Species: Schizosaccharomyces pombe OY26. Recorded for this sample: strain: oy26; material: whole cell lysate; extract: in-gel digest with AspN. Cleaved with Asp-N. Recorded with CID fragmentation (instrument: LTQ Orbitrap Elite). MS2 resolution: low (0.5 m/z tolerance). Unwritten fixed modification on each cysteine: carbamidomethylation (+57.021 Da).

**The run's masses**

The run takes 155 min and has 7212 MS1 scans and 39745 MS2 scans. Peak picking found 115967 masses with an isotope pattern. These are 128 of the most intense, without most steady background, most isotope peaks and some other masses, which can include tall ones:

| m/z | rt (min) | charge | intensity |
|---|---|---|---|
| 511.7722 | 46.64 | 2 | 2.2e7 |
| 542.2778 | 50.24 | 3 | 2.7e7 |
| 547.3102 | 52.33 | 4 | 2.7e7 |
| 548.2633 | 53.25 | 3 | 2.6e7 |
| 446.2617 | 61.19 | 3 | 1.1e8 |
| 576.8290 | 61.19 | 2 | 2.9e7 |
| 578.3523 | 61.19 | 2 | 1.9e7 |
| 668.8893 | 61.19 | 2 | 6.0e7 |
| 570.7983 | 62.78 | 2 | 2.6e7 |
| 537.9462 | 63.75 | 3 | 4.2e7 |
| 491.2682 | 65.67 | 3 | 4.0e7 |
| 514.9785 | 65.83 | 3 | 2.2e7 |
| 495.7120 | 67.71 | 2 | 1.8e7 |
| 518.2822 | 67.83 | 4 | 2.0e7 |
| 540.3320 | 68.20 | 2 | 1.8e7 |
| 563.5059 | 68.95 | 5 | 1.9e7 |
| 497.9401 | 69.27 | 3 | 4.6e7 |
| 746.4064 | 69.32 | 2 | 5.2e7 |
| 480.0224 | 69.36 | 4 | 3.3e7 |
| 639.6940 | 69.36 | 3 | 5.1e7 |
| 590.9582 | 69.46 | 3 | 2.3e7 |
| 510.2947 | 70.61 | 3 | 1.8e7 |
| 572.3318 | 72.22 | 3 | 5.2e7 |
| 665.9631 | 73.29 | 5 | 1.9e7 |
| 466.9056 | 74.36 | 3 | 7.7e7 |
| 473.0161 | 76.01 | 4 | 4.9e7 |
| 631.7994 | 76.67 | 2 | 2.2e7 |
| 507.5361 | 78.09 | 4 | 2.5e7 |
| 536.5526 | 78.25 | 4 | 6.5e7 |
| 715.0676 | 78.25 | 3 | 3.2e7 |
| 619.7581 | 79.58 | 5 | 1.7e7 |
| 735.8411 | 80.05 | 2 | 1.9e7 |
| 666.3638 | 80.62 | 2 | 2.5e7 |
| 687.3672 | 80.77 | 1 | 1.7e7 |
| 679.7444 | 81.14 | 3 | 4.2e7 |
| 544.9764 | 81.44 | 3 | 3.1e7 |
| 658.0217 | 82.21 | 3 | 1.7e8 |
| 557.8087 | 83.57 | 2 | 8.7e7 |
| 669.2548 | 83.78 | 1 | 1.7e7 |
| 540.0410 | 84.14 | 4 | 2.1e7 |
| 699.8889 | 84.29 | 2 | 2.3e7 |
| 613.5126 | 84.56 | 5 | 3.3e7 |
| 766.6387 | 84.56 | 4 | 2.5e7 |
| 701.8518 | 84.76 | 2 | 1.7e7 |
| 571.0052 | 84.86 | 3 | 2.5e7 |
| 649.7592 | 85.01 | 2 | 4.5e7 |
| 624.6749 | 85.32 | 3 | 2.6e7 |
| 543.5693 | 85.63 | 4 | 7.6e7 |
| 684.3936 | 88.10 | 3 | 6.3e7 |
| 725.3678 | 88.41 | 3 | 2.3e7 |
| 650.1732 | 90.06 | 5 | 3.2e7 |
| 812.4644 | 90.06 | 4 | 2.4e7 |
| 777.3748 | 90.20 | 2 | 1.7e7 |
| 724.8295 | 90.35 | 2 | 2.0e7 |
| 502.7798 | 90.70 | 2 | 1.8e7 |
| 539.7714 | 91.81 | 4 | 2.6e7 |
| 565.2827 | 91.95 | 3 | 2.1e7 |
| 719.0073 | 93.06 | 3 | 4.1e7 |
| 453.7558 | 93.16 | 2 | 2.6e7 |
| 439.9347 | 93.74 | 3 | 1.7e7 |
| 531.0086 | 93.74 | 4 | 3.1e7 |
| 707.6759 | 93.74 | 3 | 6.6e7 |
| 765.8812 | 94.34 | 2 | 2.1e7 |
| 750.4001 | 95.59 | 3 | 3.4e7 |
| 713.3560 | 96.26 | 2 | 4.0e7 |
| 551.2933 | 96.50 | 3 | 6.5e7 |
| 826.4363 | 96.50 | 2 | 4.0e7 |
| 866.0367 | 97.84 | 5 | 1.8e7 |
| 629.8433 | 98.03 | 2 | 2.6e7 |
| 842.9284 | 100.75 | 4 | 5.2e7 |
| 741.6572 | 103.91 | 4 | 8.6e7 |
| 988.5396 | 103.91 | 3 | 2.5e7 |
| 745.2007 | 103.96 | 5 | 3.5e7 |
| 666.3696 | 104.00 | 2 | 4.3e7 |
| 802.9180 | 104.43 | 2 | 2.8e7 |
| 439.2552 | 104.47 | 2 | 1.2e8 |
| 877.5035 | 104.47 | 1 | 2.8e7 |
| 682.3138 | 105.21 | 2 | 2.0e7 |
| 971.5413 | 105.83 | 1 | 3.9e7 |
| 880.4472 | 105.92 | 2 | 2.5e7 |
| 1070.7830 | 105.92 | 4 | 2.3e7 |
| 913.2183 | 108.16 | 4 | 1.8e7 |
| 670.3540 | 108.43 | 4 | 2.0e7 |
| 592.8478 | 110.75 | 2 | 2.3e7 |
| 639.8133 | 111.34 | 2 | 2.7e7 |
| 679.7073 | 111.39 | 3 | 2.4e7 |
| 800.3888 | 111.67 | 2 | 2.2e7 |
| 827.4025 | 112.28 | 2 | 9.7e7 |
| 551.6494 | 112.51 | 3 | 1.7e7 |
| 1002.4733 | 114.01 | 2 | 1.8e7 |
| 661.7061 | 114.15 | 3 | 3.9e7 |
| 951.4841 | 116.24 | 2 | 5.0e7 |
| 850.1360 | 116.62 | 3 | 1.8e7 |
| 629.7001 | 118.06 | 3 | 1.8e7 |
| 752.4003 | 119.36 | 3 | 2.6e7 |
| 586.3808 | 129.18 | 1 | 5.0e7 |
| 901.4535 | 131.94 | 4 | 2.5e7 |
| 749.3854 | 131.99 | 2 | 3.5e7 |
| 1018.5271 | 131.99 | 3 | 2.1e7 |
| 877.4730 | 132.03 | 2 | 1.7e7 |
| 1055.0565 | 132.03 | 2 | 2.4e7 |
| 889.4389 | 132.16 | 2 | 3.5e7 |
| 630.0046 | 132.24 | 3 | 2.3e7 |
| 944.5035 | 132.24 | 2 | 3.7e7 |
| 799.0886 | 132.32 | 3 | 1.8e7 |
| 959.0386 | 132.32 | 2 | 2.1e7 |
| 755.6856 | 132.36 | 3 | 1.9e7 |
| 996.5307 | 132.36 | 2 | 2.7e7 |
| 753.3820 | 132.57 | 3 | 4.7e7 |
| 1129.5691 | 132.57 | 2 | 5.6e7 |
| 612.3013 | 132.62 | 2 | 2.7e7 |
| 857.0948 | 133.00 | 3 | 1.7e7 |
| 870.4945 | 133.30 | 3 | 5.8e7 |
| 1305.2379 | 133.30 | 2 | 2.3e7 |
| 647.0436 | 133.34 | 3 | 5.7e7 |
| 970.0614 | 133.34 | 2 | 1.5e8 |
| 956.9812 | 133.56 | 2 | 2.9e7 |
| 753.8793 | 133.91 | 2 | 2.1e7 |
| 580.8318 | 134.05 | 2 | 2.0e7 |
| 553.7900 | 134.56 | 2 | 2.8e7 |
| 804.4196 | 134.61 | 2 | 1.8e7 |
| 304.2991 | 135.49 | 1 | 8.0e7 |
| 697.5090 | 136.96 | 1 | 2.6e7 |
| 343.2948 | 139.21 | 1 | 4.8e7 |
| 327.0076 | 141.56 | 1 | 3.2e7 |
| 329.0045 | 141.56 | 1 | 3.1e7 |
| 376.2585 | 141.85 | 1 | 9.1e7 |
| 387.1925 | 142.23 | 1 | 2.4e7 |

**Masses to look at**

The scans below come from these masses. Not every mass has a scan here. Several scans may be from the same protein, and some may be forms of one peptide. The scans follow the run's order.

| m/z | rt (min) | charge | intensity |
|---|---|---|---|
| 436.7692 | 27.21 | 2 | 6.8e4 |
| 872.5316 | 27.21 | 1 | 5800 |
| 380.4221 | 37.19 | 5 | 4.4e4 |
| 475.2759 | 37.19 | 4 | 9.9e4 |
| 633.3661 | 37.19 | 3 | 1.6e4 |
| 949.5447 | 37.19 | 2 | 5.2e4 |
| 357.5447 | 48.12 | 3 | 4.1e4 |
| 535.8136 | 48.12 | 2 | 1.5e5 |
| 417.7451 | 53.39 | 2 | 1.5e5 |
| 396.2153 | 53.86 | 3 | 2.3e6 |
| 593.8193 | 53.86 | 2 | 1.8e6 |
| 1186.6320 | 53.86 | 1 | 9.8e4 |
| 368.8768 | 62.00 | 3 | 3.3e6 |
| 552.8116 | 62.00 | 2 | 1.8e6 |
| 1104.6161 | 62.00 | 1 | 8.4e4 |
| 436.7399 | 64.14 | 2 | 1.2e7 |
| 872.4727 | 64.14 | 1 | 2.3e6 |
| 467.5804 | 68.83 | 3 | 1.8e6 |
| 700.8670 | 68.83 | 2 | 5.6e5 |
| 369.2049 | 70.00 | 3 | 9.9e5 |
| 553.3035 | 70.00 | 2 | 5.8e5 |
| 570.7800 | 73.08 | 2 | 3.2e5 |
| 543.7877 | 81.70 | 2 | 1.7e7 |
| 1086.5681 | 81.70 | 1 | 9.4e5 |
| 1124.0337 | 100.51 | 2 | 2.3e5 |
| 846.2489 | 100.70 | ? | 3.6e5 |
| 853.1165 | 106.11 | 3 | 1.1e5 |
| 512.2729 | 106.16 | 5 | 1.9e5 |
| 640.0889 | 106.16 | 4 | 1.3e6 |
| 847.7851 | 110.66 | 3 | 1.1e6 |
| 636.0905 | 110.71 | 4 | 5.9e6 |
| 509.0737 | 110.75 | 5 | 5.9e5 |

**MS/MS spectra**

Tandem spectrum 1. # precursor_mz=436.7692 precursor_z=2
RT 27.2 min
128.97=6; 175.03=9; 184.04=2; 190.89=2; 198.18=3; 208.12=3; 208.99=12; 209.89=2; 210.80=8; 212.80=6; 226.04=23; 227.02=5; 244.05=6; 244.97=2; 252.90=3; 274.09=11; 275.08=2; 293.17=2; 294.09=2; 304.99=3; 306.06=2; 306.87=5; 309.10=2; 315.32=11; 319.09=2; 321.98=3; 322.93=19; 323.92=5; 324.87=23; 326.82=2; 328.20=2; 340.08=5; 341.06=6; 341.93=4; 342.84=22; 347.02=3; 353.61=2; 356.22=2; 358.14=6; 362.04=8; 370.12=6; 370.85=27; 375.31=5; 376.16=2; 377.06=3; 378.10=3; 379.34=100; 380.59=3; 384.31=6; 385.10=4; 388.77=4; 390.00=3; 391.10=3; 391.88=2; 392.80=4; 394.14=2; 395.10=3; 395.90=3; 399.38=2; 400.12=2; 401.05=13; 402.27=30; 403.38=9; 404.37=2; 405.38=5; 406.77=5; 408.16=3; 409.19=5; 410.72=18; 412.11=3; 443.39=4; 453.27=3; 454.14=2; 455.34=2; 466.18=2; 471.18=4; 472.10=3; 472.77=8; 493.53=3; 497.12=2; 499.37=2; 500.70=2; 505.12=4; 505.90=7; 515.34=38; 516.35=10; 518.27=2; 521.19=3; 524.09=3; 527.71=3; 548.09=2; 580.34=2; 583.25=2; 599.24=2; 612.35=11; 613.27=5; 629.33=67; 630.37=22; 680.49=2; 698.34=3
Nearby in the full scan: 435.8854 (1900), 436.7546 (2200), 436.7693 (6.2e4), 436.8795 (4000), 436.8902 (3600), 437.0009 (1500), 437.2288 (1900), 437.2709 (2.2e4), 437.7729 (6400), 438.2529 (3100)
Likeliest peptide: DKNLKVR
Match confidence: 99%
Marked peaks:
* 175.03 = y1
* 274.09 = y2
* 402.27 = y3
* 515.34 = y4
* 629.33 = y5
* 315.32 = y5++
* 379.34 = y6++
* 244.05 = b2
* 358.14 = b3
* 471.18 = b4
* 599.24 = b5
* 698.34 = b6
* 612.35 = y5-NH3
* 226.04 = b2-H2O
* 340.08 = b3-H2O
* 341.06 = b3-NH3
* 403.38 = y3 isotope
* 516.35 = y4 isotope
* 613.27 = y5-NH3 isotope
* 630.37 = y5 isotope

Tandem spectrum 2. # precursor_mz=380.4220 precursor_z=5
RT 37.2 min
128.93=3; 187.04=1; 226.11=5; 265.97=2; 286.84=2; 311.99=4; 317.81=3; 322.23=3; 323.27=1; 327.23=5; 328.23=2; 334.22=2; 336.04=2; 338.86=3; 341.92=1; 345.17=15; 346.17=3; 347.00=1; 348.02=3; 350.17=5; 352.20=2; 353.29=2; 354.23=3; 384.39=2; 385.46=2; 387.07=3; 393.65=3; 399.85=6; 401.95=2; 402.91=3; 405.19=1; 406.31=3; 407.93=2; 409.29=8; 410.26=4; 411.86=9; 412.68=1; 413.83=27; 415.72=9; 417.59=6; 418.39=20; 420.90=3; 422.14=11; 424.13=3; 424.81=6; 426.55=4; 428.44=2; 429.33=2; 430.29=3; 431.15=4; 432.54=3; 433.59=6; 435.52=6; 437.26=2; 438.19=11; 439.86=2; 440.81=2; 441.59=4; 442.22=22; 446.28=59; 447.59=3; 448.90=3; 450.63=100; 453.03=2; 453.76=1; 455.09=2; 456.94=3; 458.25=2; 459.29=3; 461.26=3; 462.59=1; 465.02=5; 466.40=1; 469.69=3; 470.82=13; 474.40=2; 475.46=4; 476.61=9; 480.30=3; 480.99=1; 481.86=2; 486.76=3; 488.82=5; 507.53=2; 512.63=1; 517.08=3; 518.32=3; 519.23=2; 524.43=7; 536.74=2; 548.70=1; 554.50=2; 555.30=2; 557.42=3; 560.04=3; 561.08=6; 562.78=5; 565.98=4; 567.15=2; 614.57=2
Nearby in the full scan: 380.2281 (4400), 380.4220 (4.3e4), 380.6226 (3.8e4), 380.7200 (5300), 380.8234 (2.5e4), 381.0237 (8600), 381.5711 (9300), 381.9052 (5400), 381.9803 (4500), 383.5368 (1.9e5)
Likeliest peptide: VNNNGKISSKKGVNLPKT
Match confidence: 99%
Marked peaks:
* 345.17 = y3
* 458.25 = y4
* 442.22 = b4

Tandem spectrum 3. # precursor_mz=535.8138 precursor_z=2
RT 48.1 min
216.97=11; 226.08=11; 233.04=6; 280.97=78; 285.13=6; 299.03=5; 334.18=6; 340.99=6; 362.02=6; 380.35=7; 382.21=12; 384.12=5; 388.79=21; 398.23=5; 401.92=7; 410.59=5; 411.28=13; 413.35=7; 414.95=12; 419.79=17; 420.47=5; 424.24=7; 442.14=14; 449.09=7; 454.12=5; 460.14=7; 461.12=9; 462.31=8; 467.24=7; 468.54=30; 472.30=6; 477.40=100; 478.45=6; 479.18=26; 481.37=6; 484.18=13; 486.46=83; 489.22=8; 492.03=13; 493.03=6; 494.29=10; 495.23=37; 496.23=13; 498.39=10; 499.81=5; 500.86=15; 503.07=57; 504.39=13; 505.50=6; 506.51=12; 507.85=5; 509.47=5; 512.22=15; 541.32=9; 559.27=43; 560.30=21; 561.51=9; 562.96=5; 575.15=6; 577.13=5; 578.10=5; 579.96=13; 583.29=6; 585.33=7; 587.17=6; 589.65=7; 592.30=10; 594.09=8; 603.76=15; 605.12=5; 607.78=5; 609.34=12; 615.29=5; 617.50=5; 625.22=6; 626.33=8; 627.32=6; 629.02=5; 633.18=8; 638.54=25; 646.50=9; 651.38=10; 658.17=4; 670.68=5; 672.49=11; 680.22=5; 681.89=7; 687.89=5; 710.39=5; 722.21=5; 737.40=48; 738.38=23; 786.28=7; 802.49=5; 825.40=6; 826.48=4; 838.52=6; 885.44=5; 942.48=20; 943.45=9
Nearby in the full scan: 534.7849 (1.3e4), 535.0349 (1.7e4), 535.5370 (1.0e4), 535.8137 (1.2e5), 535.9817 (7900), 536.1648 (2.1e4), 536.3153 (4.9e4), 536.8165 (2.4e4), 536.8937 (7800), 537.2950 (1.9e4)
Likeliest peptide: KGVNLPKTDV
Match confidence: 99%
Marked peaks:
* 233.04 = y2
* 334.18 = y3
* 559.27 = y5
* 672.49 = y6
* 885.44 = y8
* 942.48 = y9
* 285.13 = b3
* 512.22 = b5
* 609.34 = b6
* 737.40 = b7
* 838.52 = b8
* 477.40 = b9++
* 541.32 = y5-H2O
* 382.21 = b4-NH3
* 494.29 = b5-H2O
* 495.23 = b5-NH3
* 592.30 = b6-NH3
* 496.23 = b5-NH3 isotope
* 560.30 = y5 isotope
* 738.38 = b7 isotope
* 943.45 = y9 isotope

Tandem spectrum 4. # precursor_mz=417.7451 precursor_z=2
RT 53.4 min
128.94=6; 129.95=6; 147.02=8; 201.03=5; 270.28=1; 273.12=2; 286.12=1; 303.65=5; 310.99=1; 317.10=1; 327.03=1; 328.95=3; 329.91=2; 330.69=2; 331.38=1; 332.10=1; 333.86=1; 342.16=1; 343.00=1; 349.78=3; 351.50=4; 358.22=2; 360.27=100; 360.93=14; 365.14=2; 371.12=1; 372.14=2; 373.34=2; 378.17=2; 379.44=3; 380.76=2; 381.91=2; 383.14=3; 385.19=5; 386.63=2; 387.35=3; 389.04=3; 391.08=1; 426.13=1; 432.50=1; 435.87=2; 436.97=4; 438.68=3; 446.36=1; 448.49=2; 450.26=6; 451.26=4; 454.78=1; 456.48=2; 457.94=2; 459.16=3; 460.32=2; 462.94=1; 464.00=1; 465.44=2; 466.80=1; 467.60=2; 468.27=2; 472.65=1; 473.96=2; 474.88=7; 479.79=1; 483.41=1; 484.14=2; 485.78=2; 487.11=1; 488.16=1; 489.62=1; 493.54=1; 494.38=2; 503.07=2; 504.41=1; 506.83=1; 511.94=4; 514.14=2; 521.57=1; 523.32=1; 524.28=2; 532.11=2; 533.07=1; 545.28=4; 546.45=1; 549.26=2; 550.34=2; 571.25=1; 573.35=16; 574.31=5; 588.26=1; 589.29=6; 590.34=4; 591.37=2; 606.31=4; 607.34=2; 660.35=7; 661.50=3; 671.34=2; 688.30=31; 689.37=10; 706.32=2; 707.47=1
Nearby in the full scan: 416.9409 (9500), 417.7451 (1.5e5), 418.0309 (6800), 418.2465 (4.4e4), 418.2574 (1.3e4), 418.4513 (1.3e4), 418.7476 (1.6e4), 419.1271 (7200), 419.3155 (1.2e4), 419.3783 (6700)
Likeliest peptide: DLRFGVK
Match confidence: 99%
Marked peaks:
* 147.02 = y1
* 450.26 = y4
* 606.31 = y5
* 360.27 = y6++
* 385.19 = b3
* 688.30 = b6
* 201.03 = a2
* 660.35 = a6
* 607.34 = y5 isotope
* 689.37 = b6 isotope

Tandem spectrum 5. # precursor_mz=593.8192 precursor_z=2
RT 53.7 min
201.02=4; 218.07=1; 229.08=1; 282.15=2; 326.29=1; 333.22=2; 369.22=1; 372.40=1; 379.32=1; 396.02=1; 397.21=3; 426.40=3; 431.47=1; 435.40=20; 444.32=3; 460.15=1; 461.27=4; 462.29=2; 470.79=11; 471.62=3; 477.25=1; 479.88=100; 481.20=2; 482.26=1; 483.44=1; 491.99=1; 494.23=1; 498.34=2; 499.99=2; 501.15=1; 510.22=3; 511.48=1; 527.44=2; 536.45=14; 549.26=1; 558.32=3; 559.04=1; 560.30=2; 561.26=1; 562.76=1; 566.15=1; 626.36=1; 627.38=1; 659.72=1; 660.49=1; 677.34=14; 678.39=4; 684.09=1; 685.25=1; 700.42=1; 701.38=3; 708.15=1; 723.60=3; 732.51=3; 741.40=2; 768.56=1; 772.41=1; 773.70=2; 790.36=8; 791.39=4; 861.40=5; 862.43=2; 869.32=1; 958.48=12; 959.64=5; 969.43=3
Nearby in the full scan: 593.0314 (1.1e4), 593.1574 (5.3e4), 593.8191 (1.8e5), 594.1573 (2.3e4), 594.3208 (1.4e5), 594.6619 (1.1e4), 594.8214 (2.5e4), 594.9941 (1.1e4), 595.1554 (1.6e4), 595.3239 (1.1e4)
Likeliest peptide: DLPALSEKDKA
Match confidence: 99%
Marked peaks:
* 461.27 = y4
* 677.34 = y6
* 790.36 = y7
* 861.40 = y8
* 958.48 = y9
* 479.88 = y9++
* 536.45 = y10++
* 397.21 = b4
* 510.22 = b5
* 969.43 = b9
* 444.32 = y4-NH3
* 470.79 = y9-H2O++
* 678.39 = y6 isotope
* 791.39 = y7 isotope
* 862.43 = y8 isotope
* 959.64 = y9 isotope

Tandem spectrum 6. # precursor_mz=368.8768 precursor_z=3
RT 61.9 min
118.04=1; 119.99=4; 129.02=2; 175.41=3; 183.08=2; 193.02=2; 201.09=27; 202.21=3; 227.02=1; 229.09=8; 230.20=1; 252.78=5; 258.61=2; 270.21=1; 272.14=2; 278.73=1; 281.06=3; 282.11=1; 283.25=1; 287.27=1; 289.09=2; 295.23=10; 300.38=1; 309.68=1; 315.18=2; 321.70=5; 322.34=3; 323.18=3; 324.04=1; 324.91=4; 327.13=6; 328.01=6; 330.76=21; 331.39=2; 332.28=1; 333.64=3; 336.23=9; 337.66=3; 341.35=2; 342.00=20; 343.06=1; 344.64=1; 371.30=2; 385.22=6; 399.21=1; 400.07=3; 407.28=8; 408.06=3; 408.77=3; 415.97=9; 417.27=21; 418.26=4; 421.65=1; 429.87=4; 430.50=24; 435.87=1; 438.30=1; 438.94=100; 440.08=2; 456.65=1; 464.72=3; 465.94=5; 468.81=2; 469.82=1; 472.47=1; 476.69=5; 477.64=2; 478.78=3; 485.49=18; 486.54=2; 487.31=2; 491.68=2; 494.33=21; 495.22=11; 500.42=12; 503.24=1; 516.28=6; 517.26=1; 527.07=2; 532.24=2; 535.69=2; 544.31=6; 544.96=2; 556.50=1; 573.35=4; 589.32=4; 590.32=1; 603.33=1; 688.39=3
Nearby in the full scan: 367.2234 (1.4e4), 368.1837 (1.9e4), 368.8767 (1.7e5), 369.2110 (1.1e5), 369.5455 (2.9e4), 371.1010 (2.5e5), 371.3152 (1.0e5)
Compared with scan 4, the neutral mass is about 270.13 Da heavier. The peaks in common include that scan's b3 and b6. Shifted by that mass: scan 4's y1 to 417.27 (y4 here).
Likeliest peptide: DLRFGVKNGV
Match confidence: 99%
Marked peaks:
* 417.27 = y4
* 516.28 = y5
* 573.35 = y6
* 438.94 = y8++
* 330.76 = y9+++
* 229.09 = b2
* 385.22 = b3
* 532.24 = b4
* 589.32 = b5
* 295.23 = b5++
* 688.39 = b6
* 408.77 = b7++
* 465.94 = b8++
* 494.33 = b9++
* 485.49 = b9-H2O++
* 201.09 = a2
* 119.99 = imm F
* 418.26 = y4 isotope
* 517.26 = y5 isotope
* 590.32 = b5 isotope

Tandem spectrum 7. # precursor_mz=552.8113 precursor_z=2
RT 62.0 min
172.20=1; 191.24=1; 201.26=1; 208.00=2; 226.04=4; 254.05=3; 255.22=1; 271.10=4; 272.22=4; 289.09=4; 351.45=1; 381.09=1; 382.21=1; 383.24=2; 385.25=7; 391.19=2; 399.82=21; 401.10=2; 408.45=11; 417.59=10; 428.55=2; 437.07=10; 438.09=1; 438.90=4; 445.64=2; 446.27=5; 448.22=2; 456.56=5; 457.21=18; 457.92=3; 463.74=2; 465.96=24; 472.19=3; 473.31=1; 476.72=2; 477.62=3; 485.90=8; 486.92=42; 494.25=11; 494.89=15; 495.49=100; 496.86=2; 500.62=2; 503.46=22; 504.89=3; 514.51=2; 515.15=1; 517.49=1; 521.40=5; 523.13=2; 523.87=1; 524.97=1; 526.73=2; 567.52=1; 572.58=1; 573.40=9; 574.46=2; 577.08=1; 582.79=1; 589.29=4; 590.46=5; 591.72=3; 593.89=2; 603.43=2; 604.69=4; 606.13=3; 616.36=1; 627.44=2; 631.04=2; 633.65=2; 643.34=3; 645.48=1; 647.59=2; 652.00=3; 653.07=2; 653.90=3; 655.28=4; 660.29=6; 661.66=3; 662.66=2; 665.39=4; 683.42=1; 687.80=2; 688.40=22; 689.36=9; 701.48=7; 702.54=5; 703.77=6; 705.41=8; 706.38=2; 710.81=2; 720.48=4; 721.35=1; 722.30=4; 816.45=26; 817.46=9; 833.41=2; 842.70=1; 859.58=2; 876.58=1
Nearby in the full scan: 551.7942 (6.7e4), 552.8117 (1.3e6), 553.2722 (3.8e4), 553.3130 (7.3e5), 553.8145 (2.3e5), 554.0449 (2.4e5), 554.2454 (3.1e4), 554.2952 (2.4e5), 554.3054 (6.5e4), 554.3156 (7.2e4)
The same neutral mass as scan 6, in a different charge state and at about the same time. The peaks in common include scan 6's b3, b5, b6, b8++, b9++ and y6.
Likeliest peptide: DLRFGVKNGV
Match confidence: 99%
Marked peaks:
* 289.09 = y3
* 573.40 = y6
* 720.48 = y7
* 495.49 = y9++
* 385.25 = b3
* 589.29 = b5
* 688.40 = b6
* 816.45 = b7
* 465.96 = b8++
* 494.25 = b9++
* 859.58 = y8-NH3
* 574.46 = y6 isotope
* 689.36 = b6 isotope
* 721.35 = y7 isotope
* 817.46 = b7 isotope

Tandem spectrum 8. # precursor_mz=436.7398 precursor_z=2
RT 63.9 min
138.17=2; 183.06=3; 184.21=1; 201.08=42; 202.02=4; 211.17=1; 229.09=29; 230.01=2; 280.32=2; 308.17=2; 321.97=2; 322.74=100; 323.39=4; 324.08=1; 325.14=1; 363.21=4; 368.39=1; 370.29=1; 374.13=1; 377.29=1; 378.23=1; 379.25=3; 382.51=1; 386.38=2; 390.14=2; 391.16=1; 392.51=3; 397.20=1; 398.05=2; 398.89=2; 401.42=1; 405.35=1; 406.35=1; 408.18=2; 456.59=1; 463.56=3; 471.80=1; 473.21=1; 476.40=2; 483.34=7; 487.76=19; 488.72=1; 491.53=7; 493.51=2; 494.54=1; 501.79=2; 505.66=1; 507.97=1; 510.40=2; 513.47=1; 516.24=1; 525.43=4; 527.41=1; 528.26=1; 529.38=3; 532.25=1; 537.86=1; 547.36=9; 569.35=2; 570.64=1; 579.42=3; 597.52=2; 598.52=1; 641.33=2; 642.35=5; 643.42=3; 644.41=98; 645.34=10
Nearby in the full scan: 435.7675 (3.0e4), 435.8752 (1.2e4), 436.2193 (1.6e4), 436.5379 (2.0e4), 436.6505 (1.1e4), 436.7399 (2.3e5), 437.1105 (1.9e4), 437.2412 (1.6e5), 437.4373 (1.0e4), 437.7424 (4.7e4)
Compared with scan 5, this peptide measures about 314.16 Da lighter. Shared peaks include that scan's b5. Shifted by that mass, divided by the ion's charge: scan 5's y6 to 363.21 (y3 here), y7 to 476.40 (y4 here), y8 to 547.36 (y5 here), y9 to 644.41 (y6 here), y9++ to 322.74 (y6++ here).
Likeliest peptide: DLPALSEK
Match confidence: 99%
Marked peaks:
* 363.21 = y3
* 476.40 = y4
* 547.36 = y5
* 644.41 = y6
* 322.74 = y6++
* 229.09 = b2
* 510.40 = b5
* 529.38 = y5-H2O
* 579.42 = b6-H2O
* 201.08 = a2
* 645.34 = y6 isotope

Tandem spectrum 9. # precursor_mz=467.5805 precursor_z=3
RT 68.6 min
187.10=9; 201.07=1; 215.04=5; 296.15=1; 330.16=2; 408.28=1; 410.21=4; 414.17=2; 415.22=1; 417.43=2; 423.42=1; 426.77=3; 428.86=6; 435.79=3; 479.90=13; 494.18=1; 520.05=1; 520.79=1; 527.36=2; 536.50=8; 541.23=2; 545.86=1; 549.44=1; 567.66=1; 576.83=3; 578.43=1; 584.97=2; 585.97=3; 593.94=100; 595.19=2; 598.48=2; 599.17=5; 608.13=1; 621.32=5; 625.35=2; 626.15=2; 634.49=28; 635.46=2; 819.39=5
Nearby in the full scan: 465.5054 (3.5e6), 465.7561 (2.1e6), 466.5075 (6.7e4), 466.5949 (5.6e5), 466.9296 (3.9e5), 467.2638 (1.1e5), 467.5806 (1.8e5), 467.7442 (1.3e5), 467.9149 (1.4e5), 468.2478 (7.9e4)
Likeliest peptide: DVDLPALSEKDKA
Match confidence: 90%
Marked peaks:
* 479.90 = y9++
* 536.50 = y10++
* 593.94 = y11++
* 215.04 = b2
* 330.16 = b3
* 584.97 = y11-H2O++
* 634.49 = y12-H2O++
* 187.10 = a2

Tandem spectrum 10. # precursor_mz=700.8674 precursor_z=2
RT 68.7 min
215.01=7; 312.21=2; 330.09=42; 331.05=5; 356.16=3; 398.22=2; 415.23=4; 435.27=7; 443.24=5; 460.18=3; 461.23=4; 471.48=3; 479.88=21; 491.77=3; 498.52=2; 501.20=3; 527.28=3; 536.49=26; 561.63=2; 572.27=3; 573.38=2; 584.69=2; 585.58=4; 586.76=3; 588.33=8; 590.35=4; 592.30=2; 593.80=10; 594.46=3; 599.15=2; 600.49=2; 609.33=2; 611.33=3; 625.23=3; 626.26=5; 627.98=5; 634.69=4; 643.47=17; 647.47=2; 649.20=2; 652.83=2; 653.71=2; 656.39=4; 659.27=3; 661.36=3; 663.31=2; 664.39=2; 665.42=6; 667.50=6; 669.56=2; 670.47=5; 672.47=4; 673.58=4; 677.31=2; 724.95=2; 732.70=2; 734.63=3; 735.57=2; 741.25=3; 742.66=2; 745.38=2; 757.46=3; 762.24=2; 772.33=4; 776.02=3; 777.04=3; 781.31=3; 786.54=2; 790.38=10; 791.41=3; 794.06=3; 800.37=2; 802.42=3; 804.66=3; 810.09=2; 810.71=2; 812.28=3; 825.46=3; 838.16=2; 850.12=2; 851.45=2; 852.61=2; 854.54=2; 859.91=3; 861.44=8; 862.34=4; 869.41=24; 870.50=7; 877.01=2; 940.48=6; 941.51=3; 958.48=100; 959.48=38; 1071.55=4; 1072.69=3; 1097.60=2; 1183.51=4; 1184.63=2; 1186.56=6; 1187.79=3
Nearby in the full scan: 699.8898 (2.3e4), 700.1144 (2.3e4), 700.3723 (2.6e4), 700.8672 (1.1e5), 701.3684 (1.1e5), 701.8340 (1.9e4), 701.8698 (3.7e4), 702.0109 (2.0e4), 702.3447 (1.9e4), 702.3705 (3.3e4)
The same neutral mass as scan 9, in a different charge state and at about the same time. Recurring here: scan 9's b2, b3, y9++, y10++ and y11++.
Likeliest peptide: DVDLPALSEKDKA
Match confidence: 99%
Marked peaks:
* 461.23 = y4
* 590.35 = y5
* 790.38 = y7
* 861.44 = y8
* 958.48 = y9
* 479.88 = y9++
* 1071.55 = y10
* 536.49 = y10++
* 1186.56 = y11
* 593.80 = y11++
* 643.47 = y12++
* 215.01 = b2
* 330.09 = b3
* 611.33 = b6
* 1183.51 = b11
* 572.27 = y5-H2O
* 659.27 = y6-H2O
* 415.23 = a4
* 791.41 = y7 isotope
* 862.34 = y8 isotope
* 959.48 = y9 isotope
* 1072.69 = y10 isotope
* 1184.63 = b11 isotope

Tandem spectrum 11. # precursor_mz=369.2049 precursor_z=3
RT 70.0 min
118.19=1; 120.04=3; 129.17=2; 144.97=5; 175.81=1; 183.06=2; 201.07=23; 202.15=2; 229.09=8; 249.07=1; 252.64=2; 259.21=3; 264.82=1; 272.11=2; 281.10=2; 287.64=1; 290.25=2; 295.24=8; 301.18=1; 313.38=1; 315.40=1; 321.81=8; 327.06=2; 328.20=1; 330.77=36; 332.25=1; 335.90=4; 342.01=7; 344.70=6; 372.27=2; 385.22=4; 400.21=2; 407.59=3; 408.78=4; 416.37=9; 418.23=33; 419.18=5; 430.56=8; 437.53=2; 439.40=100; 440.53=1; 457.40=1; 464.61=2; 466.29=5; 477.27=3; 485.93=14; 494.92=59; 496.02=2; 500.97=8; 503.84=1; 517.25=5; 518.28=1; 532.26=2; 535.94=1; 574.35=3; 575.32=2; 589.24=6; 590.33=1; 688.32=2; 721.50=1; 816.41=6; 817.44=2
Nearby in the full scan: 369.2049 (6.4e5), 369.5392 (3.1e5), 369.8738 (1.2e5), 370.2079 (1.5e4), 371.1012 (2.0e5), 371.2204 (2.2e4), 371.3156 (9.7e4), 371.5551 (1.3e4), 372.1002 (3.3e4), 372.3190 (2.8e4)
Compared with scan 6, this peptide measures about 0.98 Da heavier. Recurring here: that scan's b2, b3, b4, b5, b5++, b7++, b8++ and y8++.
Likeliest peptide: DLRFGVKN[+0.9840]GV
Match confidence: 98%
Marked peaks:
* 418.23 = y4
* 517.25 = y5
* 259.21 = y5++
* 574.35 = y6
* 439.40 = y8++
* 229.09 = b2
* 385.22 = b3
* 532.26 = b4
* 589.24 = b5
* 295.24 = b5++
* 344.70 = b6++
* 816.41 = b7
* 408.78 = b7++
* 466.29 = b8++
* 494.92 = b9++
* 485.93 = b9-H2O++
* 201.07 = a2
* 430.56 = y8-NH3++ or y8-H2O++
* 120.04 = imm F
* 419.18 = y4 isotope
* 518.28 = y5 isotope
* 590.33 = b5 isotope
* 817.44 = b7 isotope

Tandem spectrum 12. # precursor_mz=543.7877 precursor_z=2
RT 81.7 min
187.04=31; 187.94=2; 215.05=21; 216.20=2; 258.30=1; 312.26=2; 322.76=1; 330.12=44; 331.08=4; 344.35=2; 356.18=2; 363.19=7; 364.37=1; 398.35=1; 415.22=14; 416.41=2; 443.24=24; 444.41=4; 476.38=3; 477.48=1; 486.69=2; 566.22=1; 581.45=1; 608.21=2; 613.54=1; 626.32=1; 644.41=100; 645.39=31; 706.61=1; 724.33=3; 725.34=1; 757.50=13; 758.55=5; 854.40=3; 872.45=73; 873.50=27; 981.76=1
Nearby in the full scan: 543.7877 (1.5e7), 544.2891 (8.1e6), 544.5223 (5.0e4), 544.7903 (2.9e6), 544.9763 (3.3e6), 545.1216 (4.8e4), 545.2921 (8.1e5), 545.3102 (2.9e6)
Against scan 8, this peptide measures about 214.10 Da heavier. The peaks in common include scan 8's y3, y4 and y6. Shifted by that mass: that scan's b2 to 443.24 (b4 here), b5 to 724.33 (b7 here).
Likeliest peptide: DVDLPALSEK
Match confidence: 99%
Marked peaks:
* 363.19 = y3
* 476.38 = y4
* 644.41 = y6
* 757.50 = y7
* 872.45 = y8
* 215.05 = b2
* 330.12 = b3
* 443.24 = b4
* 724.33 = b7
* 854.40 = y8-H2O
* 312.26 = b3-H2O
* 187.04 = a2
* 415.22 = a4
* 364.37 = y3 isotope
* 444.41 = b4 isotope
* 477.48 = y4 isotope
* 645.39 = y6 isotope
* 725.34 = b7 isotope
* 758.55 = y7 isotope
* 873.50 = y8 isotope

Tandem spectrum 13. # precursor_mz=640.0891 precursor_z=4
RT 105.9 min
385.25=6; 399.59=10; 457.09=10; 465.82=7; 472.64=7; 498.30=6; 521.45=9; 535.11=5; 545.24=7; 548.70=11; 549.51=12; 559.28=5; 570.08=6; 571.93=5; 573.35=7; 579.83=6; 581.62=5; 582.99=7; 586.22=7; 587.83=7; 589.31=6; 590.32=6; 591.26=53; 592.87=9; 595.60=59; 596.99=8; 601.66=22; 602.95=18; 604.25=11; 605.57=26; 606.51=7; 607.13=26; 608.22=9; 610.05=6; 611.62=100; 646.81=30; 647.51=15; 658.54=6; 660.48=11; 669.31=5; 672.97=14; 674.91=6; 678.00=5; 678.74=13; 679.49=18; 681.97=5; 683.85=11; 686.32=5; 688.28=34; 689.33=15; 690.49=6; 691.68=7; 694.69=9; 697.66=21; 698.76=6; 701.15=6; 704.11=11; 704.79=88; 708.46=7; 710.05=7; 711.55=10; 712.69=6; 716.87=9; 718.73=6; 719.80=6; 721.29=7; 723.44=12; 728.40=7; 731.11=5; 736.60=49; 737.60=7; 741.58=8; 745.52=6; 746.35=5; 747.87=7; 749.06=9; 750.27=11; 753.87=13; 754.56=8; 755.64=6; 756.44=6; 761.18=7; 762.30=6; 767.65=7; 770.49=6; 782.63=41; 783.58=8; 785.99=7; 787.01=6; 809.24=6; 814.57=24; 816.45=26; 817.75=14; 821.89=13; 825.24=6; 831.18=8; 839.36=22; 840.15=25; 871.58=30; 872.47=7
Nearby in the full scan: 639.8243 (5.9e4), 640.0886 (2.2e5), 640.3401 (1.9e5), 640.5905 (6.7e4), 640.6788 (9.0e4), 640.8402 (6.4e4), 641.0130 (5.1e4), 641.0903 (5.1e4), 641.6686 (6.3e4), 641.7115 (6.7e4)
Compared with scan 6, this peptide measures about 1452.72 Da heavier. Recurring here: that scan's b3, b5 and b6.
Likeliest peptide: DLRFGVKNGVDM[+15.9949]IFASFIRRAE
Match confidence: 99%
Marked peaks:
* 736.60 = y12++
* 814.57 = y14++
* 871.58 = y15++
* 385.25 = b3
* 589.31 = b5
* 688.28 = b6
* 816.45 = b7
* 601.66 = b11++
* 689.33 = b6 isotope

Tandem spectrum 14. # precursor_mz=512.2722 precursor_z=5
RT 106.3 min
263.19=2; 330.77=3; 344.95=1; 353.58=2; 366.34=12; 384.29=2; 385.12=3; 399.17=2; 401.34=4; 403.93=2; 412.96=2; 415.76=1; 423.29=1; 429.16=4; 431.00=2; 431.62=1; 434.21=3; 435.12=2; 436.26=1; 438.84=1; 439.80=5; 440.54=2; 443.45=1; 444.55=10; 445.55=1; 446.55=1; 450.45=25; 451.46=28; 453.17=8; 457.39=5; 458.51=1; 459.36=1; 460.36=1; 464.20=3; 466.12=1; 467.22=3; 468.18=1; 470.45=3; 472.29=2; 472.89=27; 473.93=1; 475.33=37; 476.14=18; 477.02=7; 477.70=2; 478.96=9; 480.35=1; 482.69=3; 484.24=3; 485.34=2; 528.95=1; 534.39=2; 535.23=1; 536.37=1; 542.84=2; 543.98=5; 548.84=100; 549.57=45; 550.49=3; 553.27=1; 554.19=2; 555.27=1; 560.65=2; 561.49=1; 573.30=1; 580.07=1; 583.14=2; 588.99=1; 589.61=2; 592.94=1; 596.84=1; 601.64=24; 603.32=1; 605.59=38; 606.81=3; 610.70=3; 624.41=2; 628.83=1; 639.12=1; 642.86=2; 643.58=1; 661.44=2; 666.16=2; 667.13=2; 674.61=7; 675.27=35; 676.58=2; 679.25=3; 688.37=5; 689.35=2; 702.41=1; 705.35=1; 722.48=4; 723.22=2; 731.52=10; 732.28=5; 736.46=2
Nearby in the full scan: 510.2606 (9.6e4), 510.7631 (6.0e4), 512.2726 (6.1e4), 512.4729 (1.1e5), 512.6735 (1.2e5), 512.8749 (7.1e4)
Same neutral mass as scan 13, at another charge and at about the same time. The peaks in common include that scan's b3, b6, b11++ and y12++.
Likeliest peptide: DLRFGVKNGVDM[+15.9949]IFASFIRRAE
Match confidence: 99%
Marked peaks:
* 475.33 = y8++
* 548.84 = y9++
* 605.59 = y10++
* 453.17 = y11+++
* 736.46 = y12++
* 385.12 = b3
* 688.37 = b6
* 601.64 = b11++
* 675.27 = b12++
* 450.45 = b12+++
* 731.52 = b13++
* 689.35 = b6 isotope

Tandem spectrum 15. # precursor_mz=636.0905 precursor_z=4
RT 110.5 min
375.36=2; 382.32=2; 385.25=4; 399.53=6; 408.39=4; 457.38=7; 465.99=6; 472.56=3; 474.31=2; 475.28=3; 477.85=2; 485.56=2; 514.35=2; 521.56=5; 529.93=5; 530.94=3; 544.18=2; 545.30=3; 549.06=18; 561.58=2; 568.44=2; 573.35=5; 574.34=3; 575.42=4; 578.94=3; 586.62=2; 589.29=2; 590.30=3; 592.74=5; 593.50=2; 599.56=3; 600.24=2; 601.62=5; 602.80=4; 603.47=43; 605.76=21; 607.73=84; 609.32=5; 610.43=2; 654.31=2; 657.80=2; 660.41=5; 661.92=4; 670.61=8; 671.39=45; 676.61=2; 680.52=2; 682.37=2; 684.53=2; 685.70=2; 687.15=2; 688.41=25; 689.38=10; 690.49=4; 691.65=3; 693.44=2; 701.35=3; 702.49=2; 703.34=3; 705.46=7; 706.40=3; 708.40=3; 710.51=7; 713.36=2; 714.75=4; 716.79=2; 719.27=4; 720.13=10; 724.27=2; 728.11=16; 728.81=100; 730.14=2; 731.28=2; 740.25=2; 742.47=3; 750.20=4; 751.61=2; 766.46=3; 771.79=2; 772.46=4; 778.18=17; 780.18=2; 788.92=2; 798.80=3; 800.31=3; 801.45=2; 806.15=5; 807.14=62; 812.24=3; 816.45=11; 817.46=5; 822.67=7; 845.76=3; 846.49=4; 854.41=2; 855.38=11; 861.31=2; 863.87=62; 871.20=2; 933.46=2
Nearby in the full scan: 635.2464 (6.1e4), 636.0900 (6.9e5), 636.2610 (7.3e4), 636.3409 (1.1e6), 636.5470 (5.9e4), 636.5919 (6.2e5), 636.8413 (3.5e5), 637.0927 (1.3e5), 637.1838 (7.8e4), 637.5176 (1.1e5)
Relative to scan 14, this peptide measures about 15.99 Da lighter. The peaks in common include scan 14's b3, b6, y9++ and y10++. Shifted by that mass, divided by the ion's charge: scan 14's y12++ to 728.81.
Likeliest peptide: DLRFGVKNGVDMIFASFIRRAE
Match confidence: 99%
Marked peaks:
* 549.06 = y9++
* 605.76 = y10++
* 728.81 = y12++
* 778.18 = y13++
* 863.87 = y15++
* 385.25 = b3
* 589.29 = b5
* 688.41 = b6
* 816.45 = b7
* 720.13 = y19+++ or y12-NH3++
* 689.38 = b6 isotope
* 817.46 = b7 isotope

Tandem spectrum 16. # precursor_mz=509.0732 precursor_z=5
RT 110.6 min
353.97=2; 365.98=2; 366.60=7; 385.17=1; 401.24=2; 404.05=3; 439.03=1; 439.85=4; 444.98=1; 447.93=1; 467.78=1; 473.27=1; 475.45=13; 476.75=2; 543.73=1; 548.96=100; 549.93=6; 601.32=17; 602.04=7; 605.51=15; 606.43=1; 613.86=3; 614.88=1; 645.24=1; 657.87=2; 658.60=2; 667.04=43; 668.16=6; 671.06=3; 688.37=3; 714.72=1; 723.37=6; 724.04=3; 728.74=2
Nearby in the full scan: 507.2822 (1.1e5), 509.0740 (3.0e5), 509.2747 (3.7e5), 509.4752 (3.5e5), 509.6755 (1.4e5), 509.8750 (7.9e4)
The same neutral mass as scan 15, in a different charge state and at about the same time. The peaks in common include that scan's b6, y9++ and y10++.
Likeliest peptide: DLRFGVKNGVDMIFASFIRRAE
Match confidence: 90%
Marked peaks:
* 439.85 = y7++
* 475.45 = y8++
* 548.96 = y9++
* 605.51 = y10++
* 688.37 = b6
* 601.32 = b11++
* 667.04 = b12++

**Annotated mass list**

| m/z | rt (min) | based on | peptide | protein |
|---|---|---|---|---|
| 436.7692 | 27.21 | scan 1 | DKNLKVR | pyk1 |
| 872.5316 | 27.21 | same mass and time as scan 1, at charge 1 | DKNLKVR | pyk1 |
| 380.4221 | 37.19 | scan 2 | VNNNGKISSKKGVNLPKT | pyk1 |
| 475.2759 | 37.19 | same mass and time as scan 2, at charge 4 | VNNNGKISSKKGVNLPKT | pyk1 |
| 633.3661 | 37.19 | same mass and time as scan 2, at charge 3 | VNNNGKISSKKGVNLPKT | pyk1 |
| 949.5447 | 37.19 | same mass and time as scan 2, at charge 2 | VNNNGKISSKKGVNLPKT | pyk1 |
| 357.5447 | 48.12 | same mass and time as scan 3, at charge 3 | KGVNLPKTDV | pyk1 |
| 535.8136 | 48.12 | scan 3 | KGVNLPKTDV | pyk1 |
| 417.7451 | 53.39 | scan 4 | DLRFGVK | pyk1 |
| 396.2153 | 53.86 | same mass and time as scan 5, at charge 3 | DLPALSEKDKA | pyk1 |
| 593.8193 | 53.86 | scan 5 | DLPALSEKDKA | pyk1 |
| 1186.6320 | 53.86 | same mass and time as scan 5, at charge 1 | DLPALSEKDKA | pyk1 |
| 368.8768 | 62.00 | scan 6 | DLRFGVKNGV | pyk1 |
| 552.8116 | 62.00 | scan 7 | DLRFGVKNGV | pyk1 |
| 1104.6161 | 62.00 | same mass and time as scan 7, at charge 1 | DLRFGVKNGV | pyk1 |
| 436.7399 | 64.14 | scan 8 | DLPALSEK | pyk1 |
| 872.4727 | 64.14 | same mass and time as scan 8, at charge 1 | DLPALSEK | pyk1 |
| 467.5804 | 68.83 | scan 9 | DVDLPALSEKDKA | pyk1 |
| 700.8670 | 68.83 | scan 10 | DVDLPALSEKDKA | pyk1 |
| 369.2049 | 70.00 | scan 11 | DLRFGVKN[+0.9840]GV | pyk1 |
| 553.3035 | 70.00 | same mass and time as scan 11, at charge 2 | DLRFGVKN[+0.9840]GV | pyk1 |
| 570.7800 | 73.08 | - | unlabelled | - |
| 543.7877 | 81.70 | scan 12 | DVDLPALSEK | pyk1 |
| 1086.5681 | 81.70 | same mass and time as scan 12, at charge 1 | DVDLPALSEK | pyk1 |
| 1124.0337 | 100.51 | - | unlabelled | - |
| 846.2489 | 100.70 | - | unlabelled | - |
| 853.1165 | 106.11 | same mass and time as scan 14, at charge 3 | DLRFGVKNGVDM[+15.9949]IFASFIRRAE | pyk1 |
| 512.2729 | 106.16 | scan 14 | DLRFGVKNGVDM[+15.9949]IFASFIRRAE | pyk1 |
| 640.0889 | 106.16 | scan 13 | DLRFGVKNGVDM[+15.9949]IFASFIRRAE | pyk1 |
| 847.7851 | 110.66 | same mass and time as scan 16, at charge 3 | DLRFGVKNGVDMIFASFIRRAE | pyk1 |
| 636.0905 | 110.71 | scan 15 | DLRFGVKNGVDMIFASFIRRAE | pyk1 |
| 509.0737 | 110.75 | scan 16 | DLRFGVKNGVDMIFASFIRRAE | pyk1 |

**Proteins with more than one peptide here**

- Scans 1, 2, 3, 4, 5, 6, 7, 8, 9, 10, 11, 12, 13, 14, 15 and 16: 10 peptides of Pyruvate kinase (pyk1, Q10208). These scans cover residues 167-226 of its 509 residues.